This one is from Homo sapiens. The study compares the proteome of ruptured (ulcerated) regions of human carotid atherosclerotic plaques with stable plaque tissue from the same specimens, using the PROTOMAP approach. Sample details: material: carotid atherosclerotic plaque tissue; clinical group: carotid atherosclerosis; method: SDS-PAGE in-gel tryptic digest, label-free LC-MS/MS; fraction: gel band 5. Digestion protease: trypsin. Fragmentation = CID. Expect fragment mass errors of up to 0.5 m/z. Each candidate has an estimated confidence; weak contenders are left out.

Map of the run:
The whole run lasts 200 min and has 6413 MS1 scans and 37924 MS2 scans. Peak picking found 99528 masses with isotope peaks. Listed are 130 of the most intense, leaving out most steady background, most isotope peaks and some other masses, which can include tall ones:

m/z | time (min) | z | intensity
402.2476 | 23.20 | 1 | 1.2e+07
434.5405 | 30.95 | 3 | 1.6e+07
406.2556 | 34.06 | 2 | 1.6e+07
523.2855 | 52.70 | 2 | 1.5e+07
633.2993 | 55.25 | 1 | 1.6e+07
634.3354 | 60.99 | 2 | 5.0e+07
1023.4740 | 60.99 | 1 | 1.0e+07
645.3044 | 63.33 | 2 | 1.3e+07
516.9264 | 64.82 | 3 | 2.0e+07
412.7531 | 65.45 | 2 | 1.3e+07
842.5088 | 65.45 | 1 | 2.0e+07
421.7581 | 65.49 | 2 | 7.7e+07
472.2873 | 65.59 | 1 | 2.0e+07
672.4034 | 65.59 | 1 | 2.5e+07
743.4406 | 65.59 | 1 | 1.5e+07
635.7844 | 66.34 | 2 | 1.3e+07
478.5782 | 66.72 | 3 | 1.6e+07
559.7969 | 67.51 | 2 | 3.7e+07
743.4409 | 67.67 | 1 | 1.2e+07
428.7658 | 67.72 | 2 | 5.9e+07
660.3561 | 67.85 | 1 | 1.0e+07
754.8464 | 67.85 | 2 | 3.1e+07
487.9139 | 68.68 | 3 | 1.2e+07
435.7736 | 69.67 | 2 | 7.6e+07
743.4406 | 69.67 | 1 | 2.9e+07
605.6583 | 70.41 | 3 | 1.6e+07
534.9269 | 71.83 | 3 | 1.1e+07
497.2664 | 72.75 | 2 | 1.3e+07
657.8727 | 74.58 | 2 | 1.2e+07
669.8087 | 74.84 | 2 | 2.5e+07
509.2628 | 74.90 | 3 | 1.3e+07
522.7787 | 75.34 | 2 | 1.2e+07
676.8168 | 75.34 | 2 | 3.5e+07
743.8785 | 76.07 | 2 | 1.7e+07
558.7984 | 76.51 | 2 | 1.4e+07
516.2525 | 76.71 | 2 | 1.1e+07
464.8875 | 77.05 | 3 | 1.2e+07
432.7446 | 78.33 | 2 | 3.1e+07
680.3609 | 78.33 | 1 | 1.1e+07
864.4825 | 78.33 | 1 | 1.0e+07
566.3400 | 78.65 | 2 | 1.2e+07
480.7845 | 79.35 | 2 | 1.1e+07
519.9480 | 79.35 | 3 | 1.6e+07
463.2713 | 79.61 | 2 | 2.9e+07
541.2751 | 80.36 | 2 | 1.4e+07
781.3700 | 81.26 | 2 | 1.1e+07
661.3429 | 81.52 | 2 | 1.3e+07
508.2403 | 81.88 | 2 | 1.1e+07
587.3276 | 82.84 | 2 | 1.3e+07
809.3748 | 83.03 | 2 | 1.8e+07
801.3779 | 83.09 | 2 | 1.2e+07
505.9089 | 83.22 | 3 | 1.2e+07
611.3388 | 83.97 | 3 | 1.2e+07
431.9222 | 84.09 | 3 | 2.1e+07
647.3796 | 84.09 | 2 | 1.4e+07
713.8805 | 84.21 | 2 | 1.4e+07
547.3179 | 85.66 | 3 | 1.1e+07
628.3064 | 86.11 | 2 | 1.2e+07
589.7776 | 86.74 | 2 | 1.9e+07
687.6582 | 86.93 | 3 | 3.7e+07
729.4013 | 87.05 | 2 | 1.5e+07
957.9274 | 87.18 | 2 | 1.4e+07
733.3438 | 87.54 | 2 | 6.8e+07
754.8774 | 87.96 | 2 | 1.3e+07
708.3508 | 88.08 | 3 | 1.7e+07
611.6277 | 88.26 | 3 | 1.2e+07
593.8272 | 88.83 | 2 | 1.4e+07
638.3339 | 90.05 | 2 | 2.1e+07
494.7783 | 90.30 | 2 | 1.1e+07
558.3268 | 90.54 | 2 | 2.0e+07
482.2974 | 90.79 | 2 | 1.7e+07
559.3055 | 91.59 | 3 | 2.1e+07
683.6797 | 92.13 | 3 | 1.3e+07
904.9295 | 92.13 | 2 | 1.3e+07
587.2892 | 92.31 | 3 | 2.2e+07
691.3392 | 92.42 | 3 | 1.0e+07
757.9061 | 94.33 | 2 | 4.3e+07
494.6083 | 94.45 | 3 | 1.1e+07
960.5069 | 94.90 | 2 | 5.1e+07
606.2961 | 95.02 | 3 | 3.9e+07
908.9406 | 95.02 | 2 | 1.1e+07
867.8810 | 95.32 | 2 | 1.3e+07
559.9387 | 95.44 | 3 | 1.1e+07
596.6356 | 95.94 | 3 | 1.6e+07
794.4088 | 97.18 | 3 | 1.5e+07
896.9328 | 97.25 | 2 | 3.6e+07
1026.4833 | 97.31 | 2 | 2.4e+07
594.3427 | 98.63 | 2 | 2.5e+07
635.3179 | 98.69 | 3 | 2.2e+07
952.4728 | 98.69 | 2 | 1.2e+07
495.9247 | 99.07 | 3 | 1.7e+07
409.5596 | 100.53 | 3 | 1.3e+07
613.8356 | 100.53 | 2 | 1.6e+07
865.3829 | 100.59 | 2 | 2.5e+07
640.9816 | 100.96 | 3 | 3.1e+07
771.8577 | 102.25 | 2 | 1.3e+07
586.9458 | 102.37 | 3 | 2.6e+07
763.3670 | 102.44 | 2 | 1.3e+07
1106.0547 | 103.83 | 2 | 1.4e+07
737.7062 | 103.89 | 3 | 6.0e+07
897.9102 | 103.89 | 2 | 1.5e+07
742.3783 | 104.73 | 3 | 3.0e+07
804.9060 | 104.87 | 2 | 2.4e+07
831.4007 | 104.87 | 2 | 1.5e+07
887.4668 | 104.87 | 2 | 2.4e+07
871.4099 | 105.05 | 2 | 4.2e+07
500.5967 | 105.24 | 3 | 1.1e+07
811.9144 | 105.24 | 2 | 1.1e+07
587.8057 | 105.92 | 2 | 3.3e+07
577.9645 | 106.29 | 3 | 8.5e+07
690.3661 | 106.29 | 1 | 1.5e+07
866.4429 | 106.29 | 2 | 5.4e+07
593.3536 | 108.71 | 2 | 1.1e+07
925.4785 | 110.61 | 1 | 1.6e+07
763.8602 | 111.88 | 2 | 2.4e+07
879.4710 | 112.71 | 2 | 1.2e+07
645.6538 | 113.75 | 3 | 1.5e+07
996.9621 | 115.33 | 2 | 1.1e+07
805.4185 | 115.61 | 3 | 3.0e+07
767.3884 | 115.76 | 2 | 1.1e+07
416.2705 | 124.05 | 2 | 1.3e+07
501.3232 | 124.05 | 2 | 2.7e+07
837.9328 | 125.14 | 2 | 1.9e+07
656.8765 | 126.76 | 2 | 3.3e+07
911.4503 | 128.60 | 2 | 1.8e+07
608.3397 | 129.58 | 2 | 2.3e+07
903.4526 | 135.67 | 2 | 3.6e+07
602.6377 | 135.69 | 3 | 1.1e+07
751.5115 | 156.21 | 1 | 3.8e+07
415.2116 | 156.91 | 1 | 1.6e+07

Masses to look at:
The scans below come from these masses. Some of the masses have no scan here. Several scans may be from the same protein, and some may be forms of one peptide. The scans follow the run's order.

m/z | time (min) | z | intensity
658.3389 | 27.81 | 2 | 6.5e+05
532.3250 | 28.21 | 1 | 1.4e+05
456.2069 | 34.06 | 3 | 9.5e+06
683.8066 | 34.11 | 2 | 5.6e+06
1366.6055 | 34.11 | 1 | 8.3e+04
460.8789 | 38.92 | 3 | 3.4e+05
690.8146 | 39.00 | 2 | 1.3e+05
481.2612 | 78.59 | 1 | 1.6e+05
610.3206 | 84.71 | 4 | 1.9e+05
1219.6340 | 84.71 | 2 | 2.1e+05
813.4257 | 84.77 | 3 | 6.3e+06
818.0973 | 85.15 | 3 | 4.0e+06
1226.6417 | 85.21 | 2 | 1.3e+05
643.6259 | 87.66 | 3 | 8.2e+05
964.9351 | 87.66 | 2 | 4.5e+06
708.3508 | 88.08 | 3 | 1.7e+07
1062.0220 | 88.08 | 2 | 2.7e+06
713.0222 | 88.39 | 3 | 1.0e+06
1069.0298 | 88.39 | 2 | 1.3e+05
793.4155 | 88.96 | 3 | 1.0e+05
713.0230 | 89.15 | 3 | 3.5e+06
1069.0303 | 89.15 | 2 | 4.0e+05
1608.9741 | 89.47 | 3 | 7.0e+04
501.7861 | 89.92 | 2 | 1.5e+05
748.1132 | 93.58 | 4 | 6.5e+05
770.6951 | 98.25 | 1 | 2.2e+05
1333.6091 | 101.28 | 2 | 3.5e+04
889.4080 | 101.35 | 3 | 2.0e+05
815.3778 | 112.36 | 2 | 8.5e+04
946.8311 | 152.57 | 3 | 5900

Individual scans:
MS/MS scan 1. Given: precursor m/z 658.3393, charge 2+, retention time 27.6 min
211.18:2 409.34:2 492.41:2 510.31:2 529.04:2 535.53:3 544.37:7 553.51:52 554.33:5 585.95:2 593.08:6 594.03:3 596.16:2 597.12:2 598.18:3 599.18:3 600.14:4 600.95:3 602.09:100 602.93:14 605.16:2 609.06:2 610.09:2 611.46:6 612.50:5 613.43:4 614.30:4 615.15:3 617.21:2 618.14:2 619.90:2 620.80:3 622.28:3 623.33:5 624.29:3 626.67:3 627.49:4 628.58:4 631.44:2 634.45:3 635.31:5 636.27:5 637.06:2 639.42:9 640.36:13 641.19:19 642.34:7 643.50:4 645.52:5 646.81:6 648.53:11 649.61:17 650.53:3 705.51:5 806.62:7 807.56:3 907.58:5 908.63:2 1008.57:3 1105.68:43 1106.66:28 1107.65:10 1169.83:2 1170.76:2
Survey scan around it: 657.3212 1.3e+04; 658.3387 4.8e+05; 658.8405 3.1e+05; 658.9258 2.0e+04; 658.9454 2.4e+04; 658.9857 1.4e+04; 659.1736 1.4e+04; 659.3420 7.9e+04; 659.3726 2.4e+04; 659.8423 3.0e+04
Likeliest peptide: LPPTTTC[+71.0371]QQQK
ID confidence: 75%
Competing matches: none of these 25%
Matched peaks:
211.18 → b2
409.34 → b4
492.41 → b5-18
510.31 → b5
553.51 → y9^2+
602.09 → y10^2+
611.46 → b6
649.61 → parent-18^2+
705.51 → y5
806.62 → y6
807.56 → y6 13C
907.58 → y7
908.63 → y7 13C
1008.57 → y8
1105.68 → y9
1106.66 → y9 13C
1169.83 → b10

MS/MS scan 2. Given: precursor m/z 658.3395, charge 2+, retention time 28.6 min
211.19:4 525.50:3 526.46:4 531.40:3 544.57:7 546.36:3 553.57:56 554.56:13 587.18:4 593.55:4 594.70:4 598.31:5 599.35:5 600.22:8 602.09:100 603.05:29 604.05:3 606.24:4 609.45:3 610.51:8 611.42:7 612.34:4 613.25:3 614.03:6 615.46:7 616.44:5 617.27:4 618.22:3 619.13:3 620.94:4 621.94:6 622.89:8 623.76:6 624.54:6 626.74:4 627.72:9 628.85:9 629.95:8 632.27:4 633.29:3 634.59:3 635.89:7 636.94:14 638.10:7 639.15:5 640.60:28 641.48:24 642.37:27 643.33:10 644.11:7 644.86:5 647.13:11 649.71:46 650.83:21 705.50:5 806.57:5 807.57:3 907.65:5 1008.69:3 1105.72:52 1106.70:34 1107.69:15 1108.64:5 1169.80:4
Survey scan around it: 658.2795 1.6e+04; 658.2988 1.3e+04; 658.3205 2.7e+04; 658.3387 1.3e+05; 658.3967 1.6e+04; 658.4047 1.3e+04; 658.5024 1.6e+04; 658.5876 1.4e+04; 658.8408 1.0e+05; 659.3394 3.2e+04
Likeliest peptide: LPPTTTC[+71.0371]QQQK
ID confidence: 90%
Matched peaks:
211.19 → b2
531.40 → y4
553.57 → y9^2+
602.09 → y10^2+
649.71 → parent-18^2+
1105.72 → y9
1106.70 → y9 13C

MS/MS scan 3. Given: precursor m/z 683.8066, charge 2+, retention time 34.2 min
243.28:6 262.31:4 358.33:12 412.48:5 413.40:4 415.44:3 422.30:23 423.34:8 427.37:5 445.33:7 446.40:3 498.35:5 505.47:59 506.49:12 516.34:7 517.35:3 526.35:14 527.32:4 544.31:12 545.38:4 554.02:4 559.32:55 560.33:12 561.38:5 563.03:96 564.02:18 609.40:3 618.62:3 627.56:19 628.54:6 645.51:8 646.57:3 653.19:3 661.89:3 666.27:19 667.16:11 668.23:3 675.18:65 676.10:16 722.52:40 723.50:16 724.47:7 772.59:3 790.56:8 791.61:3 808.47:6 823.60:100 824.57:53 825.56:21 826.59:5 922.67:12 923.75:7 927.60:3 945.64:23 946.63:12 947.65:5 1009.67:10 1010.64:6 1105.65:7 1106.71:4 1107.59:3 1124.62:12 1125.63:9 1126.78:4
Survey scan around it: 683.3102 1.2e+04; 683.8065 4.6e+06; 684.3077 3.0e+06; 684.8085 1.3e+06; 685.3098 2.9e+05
Likeliest peptide: LEDSVTYHC[+57.0215]SR
ID confidence: 99%
Matched peaks:
243.28 → b2
262.31 → y2
358.33 → b3
412.48 → y6^2+
422.30 → y3
423.34 → y3 13C
427.37 → b4-18
445.33 → b4
446.40 → b4 13C
505.47 → y8^2+
526.35 → b5-18
527.32 → b5-18 13C
544.31 → b5
545.38 → b5 13C
559.32 → y4
560.33 → y4 13C
563.03 → y9^2+
627.56 → b6-18 or y10^2+
645.51 → b6
646.57 → b6 13C
675.18 → parent-18^2+
722.52 → y5
723.50 → y5 13C
790.56 → b7-18
791.61 → b7-18 13C
808.47 → b7
823.60 → y6
824.57 → y6 13C
922.67 → y7
923.75 → y7 13C
927.60 → b8-18
945.64 → b8
946.63 → b8 13C
1009.67 → y8
1010.64 → y8 13C
1105.65 → b9
1124.62 → y9
1125.63 → y9 13C

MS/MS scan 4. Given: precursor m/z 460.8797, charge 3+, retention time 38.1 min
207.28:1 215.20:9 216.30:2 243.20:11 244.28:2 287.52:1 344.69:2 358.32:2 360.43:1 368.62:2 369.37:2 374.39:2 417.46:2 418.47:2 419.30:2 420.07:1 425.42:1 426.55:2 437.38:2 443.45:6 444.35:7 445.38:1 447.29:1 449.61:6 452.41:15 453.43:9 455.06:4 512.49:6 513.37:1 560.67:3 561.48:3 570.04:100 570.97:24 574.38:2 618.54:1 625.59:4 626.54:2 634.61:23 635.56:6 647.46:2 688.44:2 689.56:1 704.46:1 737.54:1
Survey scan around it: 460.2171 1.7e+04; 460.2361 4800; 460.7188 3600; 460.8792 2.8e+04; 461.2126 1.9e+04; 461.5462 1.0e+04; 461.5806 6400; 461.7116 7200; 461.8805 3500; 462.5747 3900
Against scan 3, this peptide measures about 14.02 Da heavier. Recurring here: that scan's b2. Moved by the same mass, divided by the ion's charge: that scan's y8^2+ to 512.49, y9^2+ to 570.04.
Likeliest peptide: LEDSVTYHC[+71.0371]SR
ID confidence: 70%
Competing matches: none of these 30%
Matched peaks:
215.20 → a2
243.20 → b2
368.62 → y5^2+
455.06 → parent-18^3+
512.49 → y8^2+
570.04 → y9^2+
634.61 → y10^2+

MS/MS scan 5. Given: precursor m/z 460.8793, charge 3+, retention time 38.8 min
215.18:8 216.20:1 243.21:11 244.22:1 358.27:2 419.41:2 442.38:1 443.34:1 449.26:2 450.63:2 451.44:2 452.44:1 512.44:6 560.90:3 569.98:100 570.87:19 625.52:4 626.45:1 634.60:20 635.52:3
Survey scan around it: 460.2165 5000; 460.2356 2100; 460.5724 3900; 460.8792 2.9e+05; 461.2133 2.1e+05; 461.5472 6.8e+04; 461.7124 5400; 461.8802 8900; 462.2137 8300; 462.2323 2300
Likeliest peptide: LEDSVTYHC[+71.0371]SR
ID confidence: 35%
Competing matches: none of these 65%
Matched peaks:
215.18 → a2
243.21 → b2
419.41 → y6^2+
512.44 → y8^2+
569.98 → y9^2+
625.52 → y10-18^2+
634.60 → y10^2+

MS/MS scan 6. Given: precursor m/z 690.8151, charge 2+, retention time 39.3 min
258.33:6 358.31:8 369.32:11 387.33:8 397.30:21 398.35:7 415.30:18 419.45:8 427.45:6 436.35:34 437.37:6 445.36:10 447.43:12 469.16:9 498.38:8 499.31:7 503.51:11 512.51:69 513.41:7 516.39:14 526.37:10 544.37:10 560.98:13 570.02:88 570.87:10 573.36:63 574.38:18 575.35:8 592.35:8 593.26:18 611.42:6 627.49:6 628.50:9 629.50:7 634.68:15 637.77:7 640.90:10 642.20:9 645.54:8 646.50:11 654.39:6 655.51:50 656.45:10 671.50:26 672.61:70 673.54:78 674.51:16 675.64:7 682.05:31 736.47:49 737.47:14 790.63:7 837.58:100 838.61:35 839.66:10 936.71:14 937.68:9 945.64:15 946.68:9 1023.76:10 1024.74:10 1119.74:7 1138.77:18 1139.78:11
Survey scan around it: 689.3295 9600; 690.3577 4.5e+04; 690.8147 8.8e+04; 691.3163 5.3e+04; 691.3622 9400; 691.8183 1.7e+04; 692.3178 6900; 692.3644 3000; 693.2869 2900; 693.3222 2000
Against scan 3, this peptide measures about 14.02 Da heavier. Shared peaks include scan 3's b3, b4, b5, b6 and b8. Moved by the same mass: scan 3's b9 to 1119.74, y3 to 436.35, y4 to 573.36, y5 to 736.47, y6 to 837.58.
Likeliest peptide: LEDSVTYHC[+71.0371]SR
ID confidence: 90%
Matched peaks:
358.31 → b3
427.45 → b4-18
436.35 → y3
437.37 → y3 13C
445.36 → b4
469.16 → y7^2+
512.51 → y8^2+
526.37 → b5-18
544.37 → b5
570.02 → y9^2+
573.36 → y4
574.38 → y4 13C
627.49 → b6-18
634.68 → y10^2+
645.54 → b6
682.05 → parent-18^2+
736.47 → y5
737.47 → y5 13C
790.63 → b7-18
837.58 → y6
838.61 → y6 13C
936.71 → y7
937.68 → y7 13C
945.64 → b8
946.68 → b8 13C
1023.76 → y8
1119.74 → b9
1138.77 → y9
1139.78 → y9 13C

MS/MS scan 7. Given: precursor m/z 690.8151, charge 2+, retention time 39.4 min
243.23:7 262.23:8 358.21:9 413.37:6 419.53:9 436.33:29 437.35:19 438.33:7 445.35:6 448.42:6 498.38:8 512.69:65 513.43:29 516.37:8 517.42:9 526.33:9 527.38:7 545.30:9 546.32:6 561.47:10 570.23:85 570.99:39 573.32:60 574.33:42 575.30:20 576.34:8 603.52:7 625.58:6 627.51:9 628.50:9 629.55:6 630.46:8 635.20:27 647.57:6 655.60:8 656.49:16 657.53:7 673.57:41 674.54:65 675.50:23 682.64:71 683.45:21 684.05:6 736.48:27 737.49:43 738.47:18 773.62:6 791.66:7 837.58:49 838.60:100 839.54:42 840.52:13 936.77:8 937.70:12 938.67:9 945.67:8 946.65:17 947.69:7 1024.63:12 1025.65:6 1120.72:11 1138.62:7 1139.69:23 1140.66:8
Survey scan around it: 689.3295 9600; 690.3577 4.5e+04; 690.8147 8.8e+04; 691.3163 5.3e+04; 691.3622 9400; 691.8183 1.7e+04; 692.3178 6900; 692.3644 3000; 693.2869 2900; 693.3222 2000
The same precursor as scan 6 and at about the same time. Shared peaks include scan 6's y3, y4, y5, y6, y7, y8^2+, y9 and y9^2+.
Likeliest peptide: LEDSVTYHC[+71.0371]SR
ID confidence: 90%
Matched peaks:
243.23 → b2
262.23 → y2
358.21 → b3
419.53 → y6^2+
436.33 → y3
445.35 → b4
512.69 → y8^2+
516.37 → a5
526.33 → b5-18
570.23 → y9^2+
573.32 → y4
627.51 → b6-18
736.48 → y5
837.58 → y6
936.77 → y7
945.67 → b8
1138.62 → y9

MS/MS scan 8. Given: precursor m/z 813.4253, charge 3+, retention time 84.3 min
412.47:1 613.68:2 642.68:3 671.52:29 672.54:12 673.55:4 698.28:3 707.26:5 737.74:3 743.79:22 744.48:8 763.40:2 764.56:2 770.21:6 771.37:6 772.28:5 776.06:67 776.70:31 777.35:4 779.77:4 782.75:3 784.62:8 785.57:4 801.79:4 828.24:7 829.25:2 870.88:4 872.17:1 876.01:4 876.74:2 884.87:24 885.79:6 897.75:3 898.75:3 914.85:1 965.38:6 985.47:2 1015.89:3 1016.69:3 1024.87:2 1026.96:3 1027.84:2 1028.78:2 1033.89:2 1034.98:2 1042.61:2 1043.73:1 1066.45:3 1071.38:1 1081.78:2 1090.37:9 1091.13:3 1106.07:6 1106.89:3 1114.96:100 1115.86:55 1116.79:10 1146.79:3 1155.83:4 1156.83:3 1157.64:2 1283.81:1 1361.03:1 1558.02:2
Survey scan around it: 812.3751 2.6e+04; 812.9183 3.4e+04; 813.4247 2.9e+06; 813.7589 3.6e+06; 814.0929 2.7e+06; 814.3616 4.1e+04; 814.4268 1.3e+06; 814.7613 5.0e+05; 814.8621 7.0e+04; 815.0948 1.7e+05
Likeliest peptide: LPPTTTC[+57.0215]QQQKEELLPAQDIK
ID confidence: 99%
Matched peaks:
671.52 → y6
672.54 → y6 13C
743.79 → y19^3+
776.06 → y20^3+
784.62 → y7
785.57 → y7 13C
828.24 → b14^2+
884.87 → b15^2+
897.75 → y8
965.38 → y16^2+
1015.89 → y17^2+
1066.45 → y18^2+
1090.37 → b19^2+
1114.96 → y19^2+
1146.79 → b20^2+

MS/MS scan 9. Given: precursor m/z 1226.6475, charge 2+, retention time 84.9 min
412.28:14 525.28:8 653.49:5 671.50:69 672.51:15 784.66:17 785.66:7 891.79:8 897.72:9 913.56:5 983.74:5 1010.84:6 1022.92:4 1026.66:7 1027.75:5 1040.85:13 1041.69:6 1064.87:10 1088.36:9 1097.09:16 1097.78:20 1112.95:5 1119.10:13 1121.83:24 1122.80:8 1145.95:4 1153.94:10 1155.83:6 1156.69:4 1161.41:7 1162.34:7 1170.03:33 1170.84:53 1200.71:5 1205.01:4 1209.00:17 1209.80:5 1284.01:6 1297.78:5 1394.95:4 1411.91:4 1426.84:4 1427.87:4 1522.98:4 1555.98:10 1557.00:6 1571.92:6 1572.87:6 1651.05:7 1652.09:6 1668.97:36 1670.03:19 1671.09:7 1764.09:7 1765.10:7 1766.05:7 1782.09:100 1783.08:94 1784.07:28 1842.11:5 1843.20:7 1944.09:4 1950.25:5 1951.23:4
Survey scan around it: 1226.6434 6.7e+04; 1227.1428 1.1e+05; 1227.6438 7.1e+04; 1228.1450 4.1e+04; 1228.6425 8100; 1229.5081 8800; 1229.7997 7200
Compared with scan 8, the neutral mass is about 14.03 Da heavier. Recurring here: that scan's y6, y7 and y8. Shifted by that mass, divided by the ion's charge: scan 8's b19^2+ to 1097.09, b20^2+ to 1153.94, y17^2+ to 1022.92, y19^2+ to 1121.83.
Likeliest peptide: LPPTTTC[+71.0371]QQQKEELLPAQDIK
ID confidence: 75%
Competing matches: none of these 25%
Matched peaks:
653.49 → y6-18
671.50 → y6
672.51 → y6 13C
784.66 → y7
897.72 → y8
913.56 → b8
1022.92 → y17^2+
1026.66 → y9
1027.75 → y9 13C
1041.69 → b9
1088.36 → b19-18^2+
1097.09 → b19^2+
1121.83 → y19^2+
1153.94 → b20^2+
1155.83 → y10
1156.69 → y10 13C
1170.03 → y20^2+
1284.01 → y11
1297.78 → b11
1394.95 → y12-17
1411.91 → y12
1426.84 → b12
1427.87 → b12 13C
1522.98 → y13-17
1555.98 → b13
1557.00 → b13 13C
1668.97 → b14
1670.03 → b14 13C
1764.09 → b15-18
1782.09 → b15
1783.08 → b15 13C
1842.11 → y15
1843.20 → y15 13C
1950.25 → b17
1951.23 → b17 13C

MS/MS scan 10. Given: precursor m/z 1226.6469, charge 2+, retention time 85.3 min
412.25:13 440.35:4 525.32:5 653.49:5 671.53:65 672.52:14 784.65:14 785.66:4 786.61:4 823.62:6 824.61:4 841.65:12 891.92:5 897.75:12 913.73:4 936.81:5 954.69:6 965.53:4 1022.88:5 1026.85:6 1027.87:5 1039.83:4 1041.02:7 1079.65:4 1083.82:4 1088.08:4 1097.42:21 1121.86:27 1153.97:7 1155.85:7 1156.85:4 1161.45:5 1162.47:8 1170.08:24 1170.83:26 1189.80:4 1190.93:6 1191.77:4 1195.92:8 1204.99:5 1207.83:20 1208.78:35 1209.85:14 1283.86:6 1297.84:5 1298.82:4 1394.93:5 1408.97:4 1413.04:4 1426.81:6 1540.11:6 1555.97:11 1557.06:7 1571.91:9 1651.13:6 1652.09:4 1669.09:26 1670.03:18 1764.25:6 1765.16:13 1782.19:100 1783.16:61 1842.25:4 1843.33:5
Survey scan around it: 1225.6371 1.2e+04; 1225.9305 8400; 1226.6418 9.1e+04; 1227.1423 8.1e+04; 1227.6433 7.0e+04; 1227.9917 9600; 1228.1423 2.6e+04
Against scan 8, this peptide measures about 14.03 Da heavier. The peaks in common include that scan's y6, y7 and y8. Shifted by that mass, divided by the ion's charge: that scan's b19^2+ to 1097.42, y17^2+ to 1022.88, y19^2+ to 1121.86.
Likeliest peptide: LPPTTTC[+71.0371]QQQKEELLPAQDIK
ID confidence: 70%
Competing matches: none of these 30%
Matched peaks:
653.49 → y6-18
671.53 → y6
672.52 → y6 13C
784.65 → y7
897.75 → y8
913.73 → b8
1022.88 → y17^2+
1026.85 → y9
1097.42 → b19^2+
1121.86 → y19^2+
1155.85 → y10
1156.85 → y10 13C
1283.86 → y11
1297.84 → b11
1298.82 → b11 13C
1394.93 → y12-17
1408.97 → b12-18
1426.81 → b12
1540.11 → y13
1555.97 → b13
1557.06 → b13 13C
1669.09 → b14
1670.03 → b14 13C
1765.16 → b15-17
1782.19 → b15
1783.16 → b15 13C
1842.25 → y15
1843.33 → y15 13C

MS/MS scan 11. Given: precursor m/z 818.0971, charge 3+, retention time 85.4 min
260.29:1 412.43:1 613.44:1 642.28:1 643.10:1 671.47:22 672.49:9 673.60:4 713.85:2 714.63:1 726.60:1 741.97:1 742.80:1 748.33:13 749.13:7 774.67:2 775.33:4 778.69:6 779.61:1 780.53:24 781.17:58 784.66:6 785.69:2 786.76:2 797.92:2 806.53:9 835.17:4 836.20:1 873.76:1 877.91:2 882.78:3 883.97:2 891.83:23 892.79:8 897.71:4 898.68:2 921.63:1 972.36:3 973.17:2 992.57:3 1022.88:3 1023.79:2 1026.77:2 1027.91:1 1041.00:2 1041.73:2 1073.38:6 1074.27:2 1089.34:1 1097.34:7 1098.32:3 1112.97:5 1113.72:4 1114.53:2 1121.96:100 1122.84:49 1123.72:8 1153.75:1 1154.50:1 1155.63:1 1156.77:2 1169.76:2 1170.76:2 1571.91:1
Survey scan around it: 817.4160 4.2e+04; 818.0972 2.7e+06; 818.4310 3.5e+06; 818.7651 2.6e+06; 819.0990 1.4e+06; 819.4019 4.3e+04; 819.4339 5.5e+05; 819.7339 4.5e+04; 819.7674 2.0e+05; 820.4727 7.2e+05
Compared with scan 8, this peptide measures about 14.02 Da heavier. The peaks in common include scan 8's y6, y7 and y8. Moved by the same mass, divided by the ion's charge: that scan's b15^2+ to 891.83, b19^2+ to 1097.34, y16^2+ to 972.36, y17^2+ to 1022.88, y18^2+ to 1073.38.
Likeliest peptide: LPPTTTC[+71.0371]QQQKEELLPAQDIK
ID confidence: 70%
Competing matches: none of these 30%
Matched peaks:
671.47 → y6
672.49 → y6 13C
748.33 → y19^3+
778.69 → b13^2+
780.53 → y20^3+
784.66 → y7
882.78 → b15-18^2+
891.83 → b15^2+
897.71 → y8
898.68 → y8 13C
972.36 → y16^2+
1022.88 → y17^2+
1073.38 → y18^2+
1097.34 → b19^2+
1121.96 → y19^2+

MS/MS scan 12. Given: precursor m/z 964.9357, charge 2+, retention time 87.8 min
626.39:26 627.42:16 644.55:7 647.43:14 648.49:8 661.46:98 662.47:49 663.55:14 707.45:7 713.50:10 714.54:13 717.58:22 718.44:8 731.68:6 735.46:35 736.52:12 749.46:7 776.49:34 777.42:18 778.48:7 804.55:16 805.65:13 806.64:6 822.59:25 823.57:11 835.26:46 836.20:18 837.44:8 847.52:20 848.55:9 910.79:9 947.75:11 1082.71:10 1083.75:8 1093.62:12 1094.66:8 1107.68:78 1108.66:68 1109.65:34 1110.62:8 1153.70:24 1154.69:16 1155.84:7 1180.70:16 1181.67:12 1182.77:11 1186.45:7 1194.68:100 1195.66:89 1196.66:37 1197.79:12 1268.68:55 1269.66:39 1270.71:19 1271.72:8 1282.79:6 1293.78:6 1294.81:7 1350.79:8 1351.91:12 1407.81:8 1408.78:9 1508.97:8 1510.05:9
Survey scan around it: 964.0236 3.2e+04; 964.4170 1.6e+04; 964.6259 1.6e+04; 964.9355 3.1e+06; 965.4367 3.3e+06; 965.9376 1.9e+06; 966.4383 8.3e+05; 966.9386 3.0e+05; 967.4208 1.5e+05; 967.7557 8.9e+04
Likeliest peptide: FLC[+57.0215]TGGVSPYADPNTC[+71.0371]R
ID confidence: 70%
Competing matches: none of these 30%
Matched peaks:
644.55 → y5-17
647.43 → y11^2+
661.46 → y5
662.47 → y5 13C
707.45 → a7
735.46 → b7
736.52 → b7 13C
776.49 → y6
777.42 → y6 13C
804.55 → b8-18
822.59 → b8
823.57 → b8 13C
835.26 → y15^2+
847.52 → y7
848.55 → y7 13C
1082.71 → b10
1083.75 → b10 13C
1107.68 → y9
1108.66 → y9 13C
1153.70 → b11
1154.69 → b11 13C
1194.68 → y10
1195.66 → y10 13C
1268.68 → b12
1269.66 → b12 13C
1293.78 → y11
1350.79 → y12
1407.81 → y13
1408.78 → y13 13C

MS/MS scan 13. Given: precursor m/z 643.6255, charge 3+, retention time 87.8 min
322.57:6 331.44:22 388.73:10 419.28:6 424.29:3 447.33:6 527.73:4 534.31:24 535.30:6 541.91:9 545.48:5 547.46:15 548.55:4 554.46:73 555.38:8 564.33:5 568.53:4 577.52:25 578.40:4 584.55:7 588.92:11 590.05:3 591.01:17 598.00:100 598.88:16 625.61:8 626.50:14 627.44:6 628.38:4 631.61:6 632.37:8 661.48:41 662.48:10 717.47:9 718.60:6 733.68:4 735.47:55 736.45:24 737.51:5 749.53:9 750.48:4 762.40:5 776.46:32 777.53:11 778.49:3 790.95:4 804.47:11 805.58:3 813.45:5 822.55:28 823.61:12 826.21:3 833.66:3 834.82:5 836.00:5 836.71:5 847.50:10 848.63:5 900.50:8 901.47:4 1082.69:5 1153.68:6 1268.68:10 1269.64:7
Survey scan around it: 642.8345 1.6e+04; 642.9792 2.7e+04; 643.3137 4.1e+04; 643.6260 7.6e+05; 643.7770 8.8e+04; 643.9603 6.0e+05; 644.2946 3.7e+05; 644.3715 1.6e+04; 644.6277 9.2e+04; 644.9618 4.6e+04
Likeliest peptide: FLC[+57.0215]TGGVSPYADPNTC[+57.0215]R[+14.0157]
ID confidence: 40%
Competing matches: none of these 60%
Matched peaks:
331.44 → y5^2+
388.73 → y6^2+
424.29 → y7^2+
541.91 → b10^2+
554.46 → y9^2+
564.33 → y4
568.53 → b11-18^2+
577.52 → b11^2+
588.92 → y10-18^2+
598.00 → y10^2+
661.48 → y5
662.48 → y5 13C
717.47 → b7-18
735.47 → b7
736.45 → b7 13C
776.46 → y6
777.53 → y6 13C
790.95 → b15^2+
804.47 → b8-18
805.58 → b8-18 13C
822.55 → b8
823.61 → b8 13C
847.50 → y7
848.63 → y7 13C
1082.69 → b10
1153.68 → b11
1268.68 → b12
1269.64 → b12 13C

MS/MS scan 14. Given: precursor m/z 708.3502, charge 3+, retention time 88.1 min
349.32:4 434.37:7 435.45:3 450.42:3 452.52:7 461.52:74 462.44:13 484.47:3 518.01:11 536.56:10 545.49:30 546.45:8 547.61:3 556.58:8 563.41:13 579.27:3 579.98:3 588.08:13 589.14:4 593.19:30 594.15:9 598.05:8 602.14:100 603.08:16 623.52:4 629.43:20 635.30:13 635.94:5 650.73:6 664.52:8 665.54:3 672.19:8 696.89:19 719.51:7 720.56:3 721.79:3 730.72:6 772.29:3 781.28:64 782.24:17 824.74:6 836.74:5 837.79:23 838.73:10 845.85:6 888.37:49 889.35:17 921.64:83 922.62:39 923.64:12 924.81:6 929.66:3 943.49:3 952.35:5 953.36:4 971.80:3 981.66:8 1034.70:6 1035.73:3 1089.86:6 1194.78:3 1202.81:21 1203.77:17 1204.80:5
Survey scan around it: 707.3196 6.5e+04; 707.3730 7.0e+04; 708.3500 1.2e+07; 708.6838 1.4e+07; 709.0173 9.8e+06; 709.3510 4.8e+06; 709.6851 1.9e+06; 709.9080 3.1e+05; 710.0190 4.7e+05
Likeliest peptide: YGQTIRPIC[+57.0215]LPC[+57.0215]TEGTTR
ID confidence: 99%
Matched peaks:
349.32 → b3
434.37 → y4
435.45 → y4 13C
450.42 → b4
461.52 → y8^2+
518.01 → y9^2+
536.56 → b9-18^2+
563.41 → y5 or b5
593.19 → b10-18^2+
598.05 → y10^2+
602.14 → b10^2+
635.30 → y16^3+
664.52 → y6
665.54 → y6 13C
719.51 → b6
720.56 → b6 13C
730.72 → b12^2+
781.28 → y13^2+ or b13^2+
837.79 → y14^2+
888.37 → y15^2+
921.64 → y8
922.62 → y8 13C
929.66 → b8
952.35 → y16^2+
1034.70 → y9
1035.73 → y9 13C
1089.86 → b9
1194.78 → y10
1202.81 → b10
1203.77 → b10 13C

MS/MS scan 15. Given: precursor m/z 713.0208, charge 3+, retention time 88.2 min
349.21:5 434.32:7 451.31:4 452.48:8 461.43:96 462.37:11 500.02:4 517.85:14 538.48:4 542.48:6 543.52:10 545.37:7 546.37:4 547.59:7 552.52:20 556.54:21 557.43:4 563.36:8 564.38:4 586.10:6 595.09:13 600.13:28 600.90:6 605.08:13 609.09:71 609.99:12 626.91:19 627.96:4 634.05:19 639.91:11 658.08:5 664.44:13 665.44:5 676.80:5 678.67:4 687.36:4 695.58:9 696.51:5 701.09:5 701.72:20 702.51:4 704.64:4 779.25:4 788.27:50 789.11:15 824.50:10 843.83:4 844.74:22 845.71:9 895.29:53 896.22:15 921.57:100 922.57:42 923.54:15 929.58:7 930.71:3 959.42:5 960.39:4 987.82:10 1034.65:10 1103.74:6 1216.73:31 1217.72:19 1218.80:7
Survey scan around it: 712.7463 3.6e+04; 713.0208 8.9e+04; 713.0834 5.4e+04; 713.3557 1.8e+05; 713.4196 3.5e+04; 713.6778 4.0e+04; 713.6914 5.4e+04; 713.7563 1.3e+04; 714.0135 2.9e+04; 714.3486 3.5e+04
Against scan 14, the neutral mass is about 14.01 Da heavier. Shared peaks include that scan's b3, b8, y4, y6, y8, y8^2+, y9 and y9^2+. Shifted by that mass, divided by the ion's charge: that scan's b9 to 1103.74, b10 to 1216.73, b10^2+ to 609.09, y10^2+ to 605.08, y14^2+ to 844.74.
Likeliest peptide: YGQTIRPIC[+71.0371]LPC[+57.0215]TEGTTR
ID confidence: 90%
Matched peaks:
349.21 → b3
434.32 → y4
461.43 → y8^2+
517.85 → y9^2+
543.52 → b9-18^2+
552.52 → b9^2+
600.13 → b10-18^2+
605.08 → y10^2+
609.09 → b10^2+
639.91 → y16^3+
664.44 → y6
665.44 → y6 13C
788.27 → y13^2+ or b13^2+
824.50 → y7
844.74 → y14^2+
895.29 → y15^2+
921.57 → y8
922.57 → y8 13C
929.58 → b8
930.71 → b8 13C
987.82 → y17^2+
1034.65 → y9
1103.74 → b9
1216.73 → b10
1217.72 → b10 13C

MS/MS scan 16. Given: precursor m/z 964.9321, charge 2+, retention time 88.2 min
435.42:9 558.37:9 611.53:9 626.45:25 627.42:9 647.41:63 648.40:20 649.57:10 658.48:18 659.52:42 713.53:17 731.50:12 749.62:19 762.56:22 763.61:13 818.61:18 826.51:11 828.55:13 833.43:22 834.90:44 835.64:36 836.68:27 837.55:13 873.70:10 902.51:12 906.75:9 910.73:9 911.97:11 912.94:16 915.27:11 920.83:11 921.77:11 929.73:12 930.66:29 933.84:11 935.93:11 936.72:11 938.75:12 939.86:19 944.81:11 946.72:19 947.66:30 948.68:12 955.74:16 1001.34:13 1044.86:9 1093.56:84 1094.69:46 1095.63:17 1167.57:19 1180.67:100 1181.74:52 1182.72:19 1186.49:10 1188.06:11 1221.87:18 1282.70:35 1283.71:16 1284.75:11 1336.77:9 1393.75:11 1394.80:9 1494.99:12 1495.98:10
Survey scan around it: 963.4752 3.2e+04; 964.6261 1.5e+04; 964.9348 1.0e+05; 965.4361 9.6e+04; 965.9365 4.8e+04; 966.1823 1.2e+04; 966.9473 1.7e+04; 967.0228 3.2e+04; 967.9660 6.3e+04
Likeliest peptide: FLC[+71.0371]TGGVSPYADPNTC[+57.0215]R
ID confidence: 90%
Matched peaks:
435.42 → b3
647.41 → y5
648.40 → y5 13C
731.50 → b7-18
749.62 → b7
762.56 → y6
763.61 → y6 13C
818.61 → b8-18
833.43 → y7
834.90 → y15^2+
1093.56 → y9
1094.69 → y9 13C
1167.57 → b11
1180.67 → y10
1181.74 → y10 13C
1282.70 → b12
1283.71 → b12 13C
1336.77 → y12
1393.75 → y13
1394.80 → y13 13C
1494.99 → y14
1495.98 → y14 13C

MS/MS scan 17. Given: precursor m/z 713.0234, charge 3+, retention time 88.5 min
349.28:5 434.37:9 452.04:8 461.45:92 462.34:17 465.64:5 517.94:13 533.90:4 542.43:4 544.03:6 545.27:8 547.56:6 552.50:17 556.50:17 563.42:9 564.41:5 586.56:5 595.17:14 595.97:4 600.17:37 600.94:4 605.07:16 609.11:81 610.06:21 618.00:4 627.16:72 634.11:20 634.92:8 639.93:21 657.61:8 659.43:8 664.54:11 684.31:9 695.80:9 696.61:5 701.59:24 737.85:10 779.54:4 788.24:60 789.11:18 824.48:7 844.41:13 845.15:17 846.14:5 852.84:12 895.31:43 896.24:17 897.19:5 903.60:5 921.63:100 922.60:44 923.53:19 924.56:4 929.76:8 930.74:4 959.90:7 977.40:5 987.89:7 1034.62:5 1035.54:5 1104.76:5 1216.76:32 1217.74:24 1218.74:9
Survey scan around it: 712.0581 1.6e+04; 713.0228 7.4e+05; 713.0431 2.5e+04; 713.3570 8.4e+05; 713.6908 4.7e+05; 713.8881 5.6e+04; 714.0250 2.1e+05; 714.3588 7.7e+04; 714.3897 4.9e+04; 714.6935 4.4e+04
Same precursor as scan 15 and at about the same time. Shared peaks include scan 15's y8, y8^2+, y9, y9^2+, y10^2+, y14^2+, y15^2+ and y16^3+.
Likeliest peptide: YGQTIRPIC[+71.0371]LPC[+57.0215]TEGTTR
ID confidence: 90%
Matched peaks:
349.28 → b3
434.37 → y4
461.45 → y8^2+
517.94 → y9^2+
552.50 → b9^2+
563.42 → y5 or b5
605.07 → y10^2+
609.11 → b10^2+
639.93 → y16^3+
657.61 → b11^2+
664.54 → y6
737.85 → b12^2+
788.24 → y13^2+ or b13^2+
824.48 → y7
844.41 → y14^2+
852.84 → b14^2+
895.31 → y15^2+
921.63 → y8
922.60 → y8 13C
929.76 → b8
930.74 → b8 13C
1034.62 → y9
1216.76 → b10
1217.74 → b10 13C

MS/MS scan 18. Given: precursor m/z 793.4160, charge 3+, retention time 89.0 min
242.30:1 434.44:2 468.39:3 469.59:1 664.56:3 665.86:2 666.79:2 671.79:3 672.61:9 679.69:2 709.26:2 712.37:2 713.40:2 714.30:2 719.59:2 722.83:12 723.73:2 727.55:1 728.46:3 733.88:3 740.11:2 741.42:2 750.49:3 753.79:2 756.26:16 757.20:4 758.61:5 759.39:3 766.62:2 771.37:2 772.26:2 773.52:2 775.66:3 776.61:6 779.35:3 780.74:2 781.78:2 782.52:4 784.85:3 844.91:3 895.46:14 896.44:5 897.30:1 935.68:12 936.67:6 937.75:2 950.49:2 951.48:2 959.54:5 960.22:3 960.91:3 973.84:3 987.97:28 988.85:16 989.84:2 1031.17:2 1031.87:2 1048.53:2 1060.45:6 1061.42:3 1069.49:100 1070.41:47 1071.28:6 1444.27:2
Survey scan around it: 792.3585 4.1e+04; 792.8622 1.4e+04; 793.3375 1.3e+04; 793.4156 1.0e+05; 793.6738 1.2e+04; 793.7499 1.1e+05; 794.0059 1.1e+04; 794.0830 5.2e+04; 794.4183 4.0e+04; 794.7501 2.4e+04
Likeliest peptide: LKYGQTIRPIC[+57.0215]LPC[+71.0371]TEGTTR
ID confidence: 40%
Competing matches: none of these 60%
Matched peaks:
468.39 → y8^2+
722.83 → b12^2+
935.68 → y8
936.67 → y8 13C
987.97 → y17^2+
1048.53 → y9
1069.49 → y18^2+

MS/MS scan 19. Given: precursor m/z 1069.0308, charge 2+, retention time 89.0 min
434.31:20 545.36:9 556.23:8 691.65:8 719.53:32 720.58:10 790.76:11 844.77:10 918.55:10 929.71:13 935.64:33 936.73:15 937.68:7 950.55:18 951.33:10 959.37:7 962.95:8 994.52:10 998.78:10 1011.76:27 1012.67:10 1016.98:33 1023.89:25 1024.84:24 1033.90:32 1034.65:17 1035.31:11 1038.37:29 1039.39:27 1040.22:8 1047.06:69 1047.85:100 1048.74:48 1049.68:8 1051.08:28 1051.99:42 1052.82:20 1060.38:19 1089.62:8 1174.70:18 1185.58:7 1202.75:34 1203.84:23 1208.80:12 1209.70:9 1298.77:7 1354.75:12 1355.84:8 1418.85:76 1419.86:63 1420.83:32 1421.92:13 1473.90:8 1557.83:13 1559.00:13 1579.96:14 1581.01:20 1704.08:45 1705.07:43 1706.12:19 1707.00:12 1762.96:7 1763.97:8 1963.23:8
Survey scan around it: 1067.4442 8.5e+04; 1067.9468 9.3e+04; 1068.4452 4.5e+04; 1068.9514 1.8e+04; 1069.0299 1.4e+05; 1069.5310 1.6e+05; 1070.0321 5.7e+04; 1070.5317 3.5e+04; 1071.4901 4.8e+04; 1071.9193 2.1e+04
The same neutral mass as scan 17, at another charge. A modification may sit on another residue here, which would move the fragments between the two sites. The peaks in common include scan 17's b8, y4 and y14^2+.
Likeliest peptide: YGQTIRPIC[+57.0215]LPC[+71.0371]TEGTTR
ID confidence: 70%
Competing matches: none of these 30%
Matched peaks:
434.31 → y4
545.36 → b5-18 or y5-18
691.65 → a6
719.53 → b6
720.58 → b6 13C
844.77 → y14^2+
918.55 → y8-17
929.71 → b8
935.64 → y8
936.73 → y8 13C
959.37 → y16^2+
1060.38 → parent-18^2+
1089.62 → b9
1185.58 → b10-17
1202.75 → b10
1203.84 → b10 13C
1208.80 → y10
1209.70 → y10 13C
1418.85 → y12
1419.86 → y12 13C
1473.90 → b12
1557.83 → b13-17 or y13-17
1704.08 → b14
1705.07 → b14 13C
1963.23 → b17

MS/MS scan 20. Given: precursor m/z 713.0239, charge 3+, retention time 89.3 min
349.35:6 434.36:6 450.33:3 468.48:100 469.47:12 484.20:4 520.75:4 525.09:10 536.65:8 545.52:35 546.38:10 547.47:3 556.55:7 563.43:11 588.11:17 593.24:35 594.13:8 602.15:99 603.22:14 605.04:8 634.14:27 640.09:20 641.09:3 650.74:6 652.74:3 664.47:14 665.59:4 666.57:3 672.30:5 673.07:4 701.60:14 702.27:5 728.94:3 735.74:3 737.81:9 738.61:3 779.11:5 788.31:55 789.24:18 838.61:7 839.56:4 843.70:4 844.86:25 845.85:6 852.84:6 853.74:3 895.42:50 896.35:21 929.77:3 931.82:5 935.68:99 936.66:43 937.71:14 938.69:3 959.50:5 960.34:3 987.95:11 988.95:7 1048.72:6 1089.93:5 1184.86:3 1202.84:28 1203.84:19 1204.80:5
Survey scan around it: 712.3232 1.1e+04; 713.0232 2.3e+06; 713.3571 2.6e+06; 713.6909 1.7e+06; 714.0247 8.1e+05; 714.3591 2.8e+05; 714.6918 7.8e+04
Same precursor as scan 17. A modification may sit on another residue here, which would move the fragments between the two sites. Recurring here: that scan's b8, b12^2+, y4, y6, y10^2+, y14^2+, y15^2+ and y16^3+.
Likeliest peptide: YGQTIRPIC[+57.0215]LPC[+71.0371]TEGTTR
ID confidence: 75%
Competing matches: none of these 25%
Matched peaks:
349.35 → b3
434.36 → y4
450.33 → b4
468.48 → y8^2+
525.09 → y9^2+
536.65 → b9-18^2+
545.52 → b9^2+
563.43 → y5 or b5
602.15 → b10^2+
605.04 → y10^2+
640.09 → y16^3+
664.47 → y6
665.59 → y6 13C
737.81 → b12^2+
788.31 → y13^2+ or b13^2+
838.61 → y7
839.56 → y7 13C
844.86 → y14^2+
895.42 → y15^2+
929.77 → b8
931.82 → b16^2+
935.68 → y8
936.66 → y8 13C
987.95 → y17^2+
1048.72 → y9
1202.84 → b10
1203.84 → b10 13C

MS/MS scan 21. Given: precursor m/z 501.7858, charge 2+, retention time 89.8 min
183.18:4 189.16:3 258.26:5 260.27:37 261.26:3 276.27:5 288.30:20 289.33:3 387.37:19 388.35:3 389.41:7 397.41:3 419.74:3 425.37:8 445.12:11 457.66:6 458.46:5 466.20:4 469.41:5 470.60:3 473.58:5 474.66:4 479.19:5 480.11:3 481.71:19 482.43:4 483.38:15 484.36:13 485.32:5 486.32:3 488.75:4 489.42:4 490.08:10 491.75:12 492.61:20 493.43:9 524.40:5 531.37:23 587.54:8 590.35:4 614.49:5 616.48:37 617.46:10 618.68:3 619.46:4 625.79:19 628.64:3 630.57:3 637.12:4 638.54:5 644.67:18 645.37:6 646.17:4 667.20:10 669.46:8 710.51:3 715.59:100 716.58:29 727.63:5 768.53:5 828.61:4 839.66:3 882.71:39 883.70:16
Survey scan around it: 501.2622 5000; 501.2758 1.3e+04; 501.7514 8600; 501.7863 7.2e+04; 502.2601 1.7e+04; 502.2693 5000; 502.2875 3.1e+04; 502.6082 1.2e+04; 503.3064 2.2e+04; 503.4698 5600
Likeliest peptide: C[+71.0371]LVNLIEK
ID confidence: 90%
Matched peaks:
258.26 → y2-18
260.27 → a2
276.27 → y2
288.30 → b2
387.37 → b3
388.35 → b3 13C
389.41 → y3
483.38 → b4-18
614.49 → b5
616.48 → y5
617.46 → y5 13C
710.51 → b6-17
715.59 → y6
716.58 → y6 13C
727.63 → b6
839.66 → b7-17

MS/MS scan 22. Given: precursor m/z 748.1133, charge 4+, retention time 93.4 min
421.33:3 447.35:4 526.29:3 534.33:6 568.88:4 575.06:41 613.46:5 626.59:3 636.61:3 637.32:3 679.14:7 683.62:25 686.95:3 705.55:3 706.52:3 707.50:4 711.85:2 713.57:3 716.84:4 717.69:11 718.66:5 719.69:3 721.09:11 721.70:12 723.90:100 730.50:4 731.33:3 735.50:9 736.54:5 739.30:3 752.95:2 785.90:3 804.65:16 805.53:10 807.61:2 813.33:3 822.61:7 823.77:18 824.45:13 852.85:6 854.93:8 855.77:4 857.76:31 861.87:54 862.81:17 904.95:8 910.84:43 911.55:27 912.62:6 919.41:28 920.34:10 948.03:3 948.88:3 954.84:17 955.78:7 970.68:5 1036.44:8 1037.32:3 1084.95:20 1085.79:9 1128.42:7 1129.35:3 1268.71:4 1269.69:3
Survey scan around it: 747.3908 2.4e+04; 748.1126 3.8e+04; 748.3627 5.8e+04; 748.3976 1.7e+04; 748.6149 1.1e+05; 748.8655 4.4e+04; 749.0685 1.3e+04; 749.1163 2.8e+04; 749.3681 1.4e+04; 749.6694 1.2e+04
Likeliest peptide: no peptide assigned

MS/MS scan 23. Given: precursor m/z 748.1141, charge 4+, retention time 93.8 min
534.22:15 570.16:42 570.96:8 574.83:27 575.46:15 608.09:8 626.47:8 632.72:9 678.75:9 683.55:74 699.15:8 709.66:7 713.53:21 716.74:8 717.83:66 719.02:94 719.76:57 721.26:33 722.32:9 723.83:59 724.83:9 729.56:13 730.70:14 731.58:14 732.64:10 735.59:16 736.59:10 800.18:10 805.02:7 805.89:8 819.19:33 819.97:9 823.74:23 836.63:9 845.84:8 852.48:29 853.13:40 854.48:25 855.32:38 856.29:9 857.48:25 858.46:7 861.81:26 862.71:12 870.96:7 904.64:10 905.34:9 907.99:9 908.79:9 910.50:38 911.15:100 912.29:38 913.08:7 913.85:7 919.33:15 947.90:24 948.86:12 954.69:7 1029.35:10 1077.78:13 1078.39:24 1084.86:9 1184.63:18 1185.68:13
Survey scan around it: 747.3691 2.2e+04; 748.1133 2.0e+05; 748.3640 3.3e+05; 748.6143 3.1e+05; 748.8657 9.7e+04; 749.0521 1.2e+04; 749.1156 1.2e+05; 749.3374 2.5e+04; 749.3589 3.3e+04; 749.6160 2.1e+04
Likeliest peptide: FLC[+71.0371]TGGVSPYADPNTC[+57.0215]RGDSGGPLIVHK
ID confidence: 35%
Competing matches: none of these 65%
Matched peaks:
570.16 → y16^3+
719.02 → y20^3+
805.89 → y15^2+
854.48 → y16^2+
910.50 → y26^3+
1029.35 → y19^2+
1077.78 → y20^2+

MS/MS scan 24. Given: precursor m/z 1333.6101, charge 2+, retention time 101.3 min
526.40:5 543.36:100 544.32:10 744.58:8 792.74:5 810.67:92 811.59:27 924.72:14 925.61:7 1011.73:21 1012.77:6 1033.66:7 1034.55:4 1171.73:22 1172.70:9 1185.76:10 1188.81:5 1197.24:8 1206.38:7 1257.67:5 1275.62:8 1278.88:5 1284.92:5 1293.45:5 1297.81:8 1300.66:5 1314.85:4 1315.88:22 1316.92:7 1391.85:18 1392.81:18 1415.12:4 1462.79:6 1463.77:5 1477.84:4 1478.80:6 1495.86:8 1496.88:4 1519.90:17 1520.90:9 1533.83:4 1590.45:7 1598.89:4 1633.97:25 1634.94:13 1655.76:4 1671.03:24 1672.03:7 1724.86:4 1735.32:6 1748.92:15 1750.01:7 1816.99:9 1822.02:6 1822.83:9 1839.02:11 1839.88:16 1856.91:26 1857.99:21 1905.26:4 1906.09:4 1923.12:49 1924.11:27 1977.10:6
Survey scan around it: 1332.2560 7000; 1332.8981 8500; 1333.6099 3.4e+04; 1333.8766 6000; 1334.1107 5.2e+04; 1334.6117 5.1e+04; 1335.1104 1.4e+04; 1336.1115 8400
Likeliest peptide: WSGQTAIC[+71.0371]DNGAGYC[+57.0215]SNPGIPIGTR
ID confidence: 90%
Matched peaks:
526.40 → y5-17
543.36 → b5-17 or y5
744.58 → b7
792.74 → y8-18
810.67 → y8
811.59 → y8 13C
924.72 → y9
925.61 → y9 13C
1011.73 → y10
1012.77 → y10 13C
1033.66 → b9
1034.55 → b9 13C
1171.73 → y11
1172.70 → y11 13C
1197.24 → y23^2+
1257.67 → b12-18
1275.62 → b12
1314.85 → b13-18
1391.85 → y13
1392.81 → y13 13C
1462.79 → y14
1463.77 → y14 13C
1477.84 → b14-18
1478.80 → b14-17
1495.86 → b14
1496.88 → b14 13C
1519.90 → y15
1520.90 → y15 13C
1633.97 → y16
1634.94 → y16 13C
1655.76 → b15
1724.86 → b16-18
1748.92 → y17
1750.01 → y17 13C
1839.02 → b17-18
1839.88 → b17-17
1856.91 → b17
1857.99 → b17 13C
1923.12 → y18
1924.11 → y18 13C

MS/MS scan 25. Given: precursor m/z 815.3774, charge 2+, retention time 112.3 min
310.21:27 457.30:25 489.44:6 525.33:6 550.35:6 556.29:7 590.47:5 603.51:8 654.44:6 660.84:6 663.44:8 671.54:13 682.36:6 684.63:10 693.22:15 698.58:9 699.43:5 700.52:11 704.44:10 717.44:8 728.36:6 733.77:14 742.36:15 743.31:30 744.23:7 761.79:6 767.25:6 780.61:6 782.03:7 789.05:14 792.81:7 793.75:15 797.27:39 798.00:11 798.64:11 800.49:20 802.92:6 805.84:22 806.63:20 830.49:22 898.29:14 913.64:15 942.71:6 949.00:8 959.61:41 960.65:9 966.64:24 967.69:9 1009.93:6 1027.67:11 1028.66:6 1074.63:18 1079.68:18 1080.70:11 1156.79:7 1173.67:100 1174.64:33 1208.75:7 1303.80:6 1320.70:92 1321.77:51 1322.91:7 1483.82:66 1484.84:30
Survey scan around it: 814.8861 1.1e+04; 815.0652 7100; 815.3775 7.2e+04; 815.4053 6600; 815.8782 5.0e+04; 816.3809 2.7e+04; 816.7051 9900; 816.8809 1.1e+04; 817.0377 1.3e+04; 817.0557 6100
Likeliest peptide: VKDMENLEDVFYQ
ID confidence: 99%
Matched peaks:
310.21 → y2
457.30 → y3 or b4-17
556.29 → y4
603.51 → b5
654.44 → y5-17
671.54 → y5
717.44 → b6
800.49 → y6
830.49 → b7
913.64 → y7
959.61 → b8
960.65 → b8 13C
1027.67 → y8
1028.66 → y8 13C
1074.63 → b9
1173.67 → b10
1174.64 → b10 13C
1303.80 → b11-17
1320.70 → b11
1321.77 → b11 13C
1483.82 → b12
1484.84 → b12 13C

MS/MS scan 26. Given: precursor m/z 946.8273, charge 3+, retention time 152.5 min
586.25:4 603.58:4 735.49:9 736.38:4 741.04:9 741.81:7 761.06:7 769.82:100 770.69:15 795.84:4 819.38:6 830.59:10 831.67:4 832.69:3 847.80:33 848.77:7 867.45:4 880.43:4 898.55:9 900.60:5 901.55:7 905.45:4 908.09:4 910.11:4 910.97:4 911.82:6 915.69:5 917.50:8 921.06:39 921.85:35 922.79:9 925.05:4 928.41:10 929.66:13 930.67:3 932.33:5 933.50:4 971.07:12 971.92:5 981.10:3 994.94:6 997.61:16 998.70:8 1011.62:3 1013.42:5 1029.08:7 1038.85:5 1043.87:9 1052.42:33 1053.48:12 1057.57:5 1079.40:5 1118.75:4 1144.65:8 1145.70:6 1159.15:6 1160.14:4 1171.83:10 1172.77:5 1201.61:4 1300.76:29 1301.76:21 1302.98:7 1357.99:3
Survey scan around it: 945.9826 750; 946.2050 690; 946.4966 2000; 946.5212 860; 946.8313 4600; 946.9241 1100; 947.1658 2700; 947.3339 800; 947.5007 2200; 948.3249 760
Likeliest peptide: EDYLDVYVFGVGPLVN[+0.9840]QVNINALASK
ID confidence: 80%
Competing matches: EDYLDVYVFGVGPLVNQ[+0.9840]VNINALASK 5%; none of these 15%
Matched peaks (best match):
603.58 → y6
735.49 → b6
736.38 → b6 13C
769.82 → y15^2+
830.59 → y8
831.67 → y8 13C
847.80 → y17^2+
898.55 → b7
929.66 → y9
930.67 → y9 13C
971.07 → y19^2+
997.61 → b8
998.70 → b8 13C
1043.87 → y20-18^2+
1052.42 → y20^2+
1118.75 → b20^2+
1144.65 → b9
1145.70 → b9 13C
1201.61 → b10
1300.76 → b11
1301.76 → b11 13C

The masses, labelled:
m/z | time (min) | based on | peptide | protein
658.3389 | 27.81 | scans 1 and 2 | LPPTTTC[+71.0371]QQQK | CFB
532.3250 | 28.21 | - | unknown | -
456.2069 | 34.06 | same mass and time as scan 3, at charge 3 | LEDSVTYHC[+57.0215]SR | CFB
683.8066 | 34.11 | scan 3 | LEDSVTYHC[+57.0215]SR | CFB
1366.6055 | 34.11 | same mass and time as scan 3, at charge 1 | LEDSVTYHC[+57.0215]SR | CFB
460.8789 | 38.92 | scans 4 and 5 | LEDSVTYHC[+71.0371]SR (uncertain) | CFB, if the peptide is right
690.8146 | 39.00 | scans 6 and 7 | LEDSVTYHC[+71.0371]SR | CFB
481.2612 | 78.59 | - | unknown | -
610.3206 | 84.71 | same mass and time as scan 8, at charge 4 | LPPTTTC[+57.0215]QQQKEELLPAQDIK | CFB
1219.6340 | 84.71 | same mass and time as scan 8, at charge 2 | LPPTTTC[+57.0215]QQQKEELLPAQDIK | CFB
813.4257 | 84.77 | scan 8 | LPPTTTC[+57.0215]QQQKEELLPAQDIK | CFB
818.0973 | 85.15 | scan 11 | LPPTTTC[+71.0371]QQQKEELLPAQDIK (uncertain) | CFB, if the peptide is right
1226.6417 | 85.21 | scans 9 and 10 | LPPTTTC[+71.0371]QQQKEELLPAQDIK (uncertain) | CFB, if the peptide is right
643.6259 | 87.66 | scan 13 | FLC[+57.0215]TGGVSPYADPNTC[+57.0215]R[+14.0157] (only a guess) | CFB, if the peptide is right
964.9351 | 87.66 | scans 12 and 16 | FLC[+71.0371]TGGVSPYADPNTC[+57.0215]R | CFB
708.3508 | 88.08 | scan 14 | YGQTIRPIC[+57.0215]LPC[+57.0215]TEGTTR | CFB
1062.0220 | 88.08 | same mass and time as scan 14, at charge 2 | YGQTIRPIC[+57.0215]LPC[+57.0215]TEGTTR | CFB
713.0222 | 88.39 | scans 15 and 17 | YGQTIRPIC[+71.0371]LPC[+57.0215]TEGTTR | CFB
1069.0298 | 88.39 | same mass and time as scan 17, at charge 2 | YGQTIRPIC[+71.0371]LPC[+57.0215]TEGTTR | CFB
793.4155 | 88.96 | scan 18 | LKYGQTIRPIC[+57.0215]LPC[+71.0371]TEGTTR (only a guess) | CFB, if the peptide is right
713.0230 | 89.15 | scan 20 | YGQTIRPIC[+57.0215]LPC[+71.0371]TEGTTR (uncertain) | CFB, if the peptide is right
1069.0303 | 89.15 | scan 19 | YGQTIRPIC[+57.0215]LPC[+71.0371]TEGTTR (uncertain) | CFB, if the peptide is right
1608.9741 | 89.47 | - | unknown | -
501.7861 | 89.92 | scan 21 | C[+71.0371]LVNLIEK | CFB
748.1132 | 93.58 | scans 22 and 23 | FLC[+71.0371]TGGVSPYADPNTC[+57.0215]RGDSGGPLIVHK (only a guess) | CFB, if the peptide is right
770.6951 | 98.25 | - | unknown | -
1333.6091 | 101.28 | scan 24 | WSGQTAIC[+71.0371]DNGAGYC[+57.0215]SNPGIPIGTR | CFB
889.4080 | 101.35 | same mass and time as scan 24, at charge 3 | WSGQTAIC[+71.0371]DNGAGYC[+57.0215]SNPGIPIGTR | CFB
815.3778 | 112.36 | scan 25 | VKDMENLEDVFYQ | CFB
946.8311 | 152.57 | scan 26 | EDYLDVYVFGVGPLVN[+0.9840]QVNINALASK (site uncertain) | CFB

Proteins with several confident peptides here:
- Scans 2, 3, 6, 7, 8, 14, 15, 16, 17, 21, 24, 25 and 26: 9 peptides of Complement factor B (CFB, P00751). These scans cover residues 151-175, 183-193, 292-299, 420-445, 455-467, 588-605, 609-629 and 680-696 of its 764 residues. Scans 1, 4, 5, 9, 10, 11, 12, 13, 18, 19, 20 and 23 may belong here too.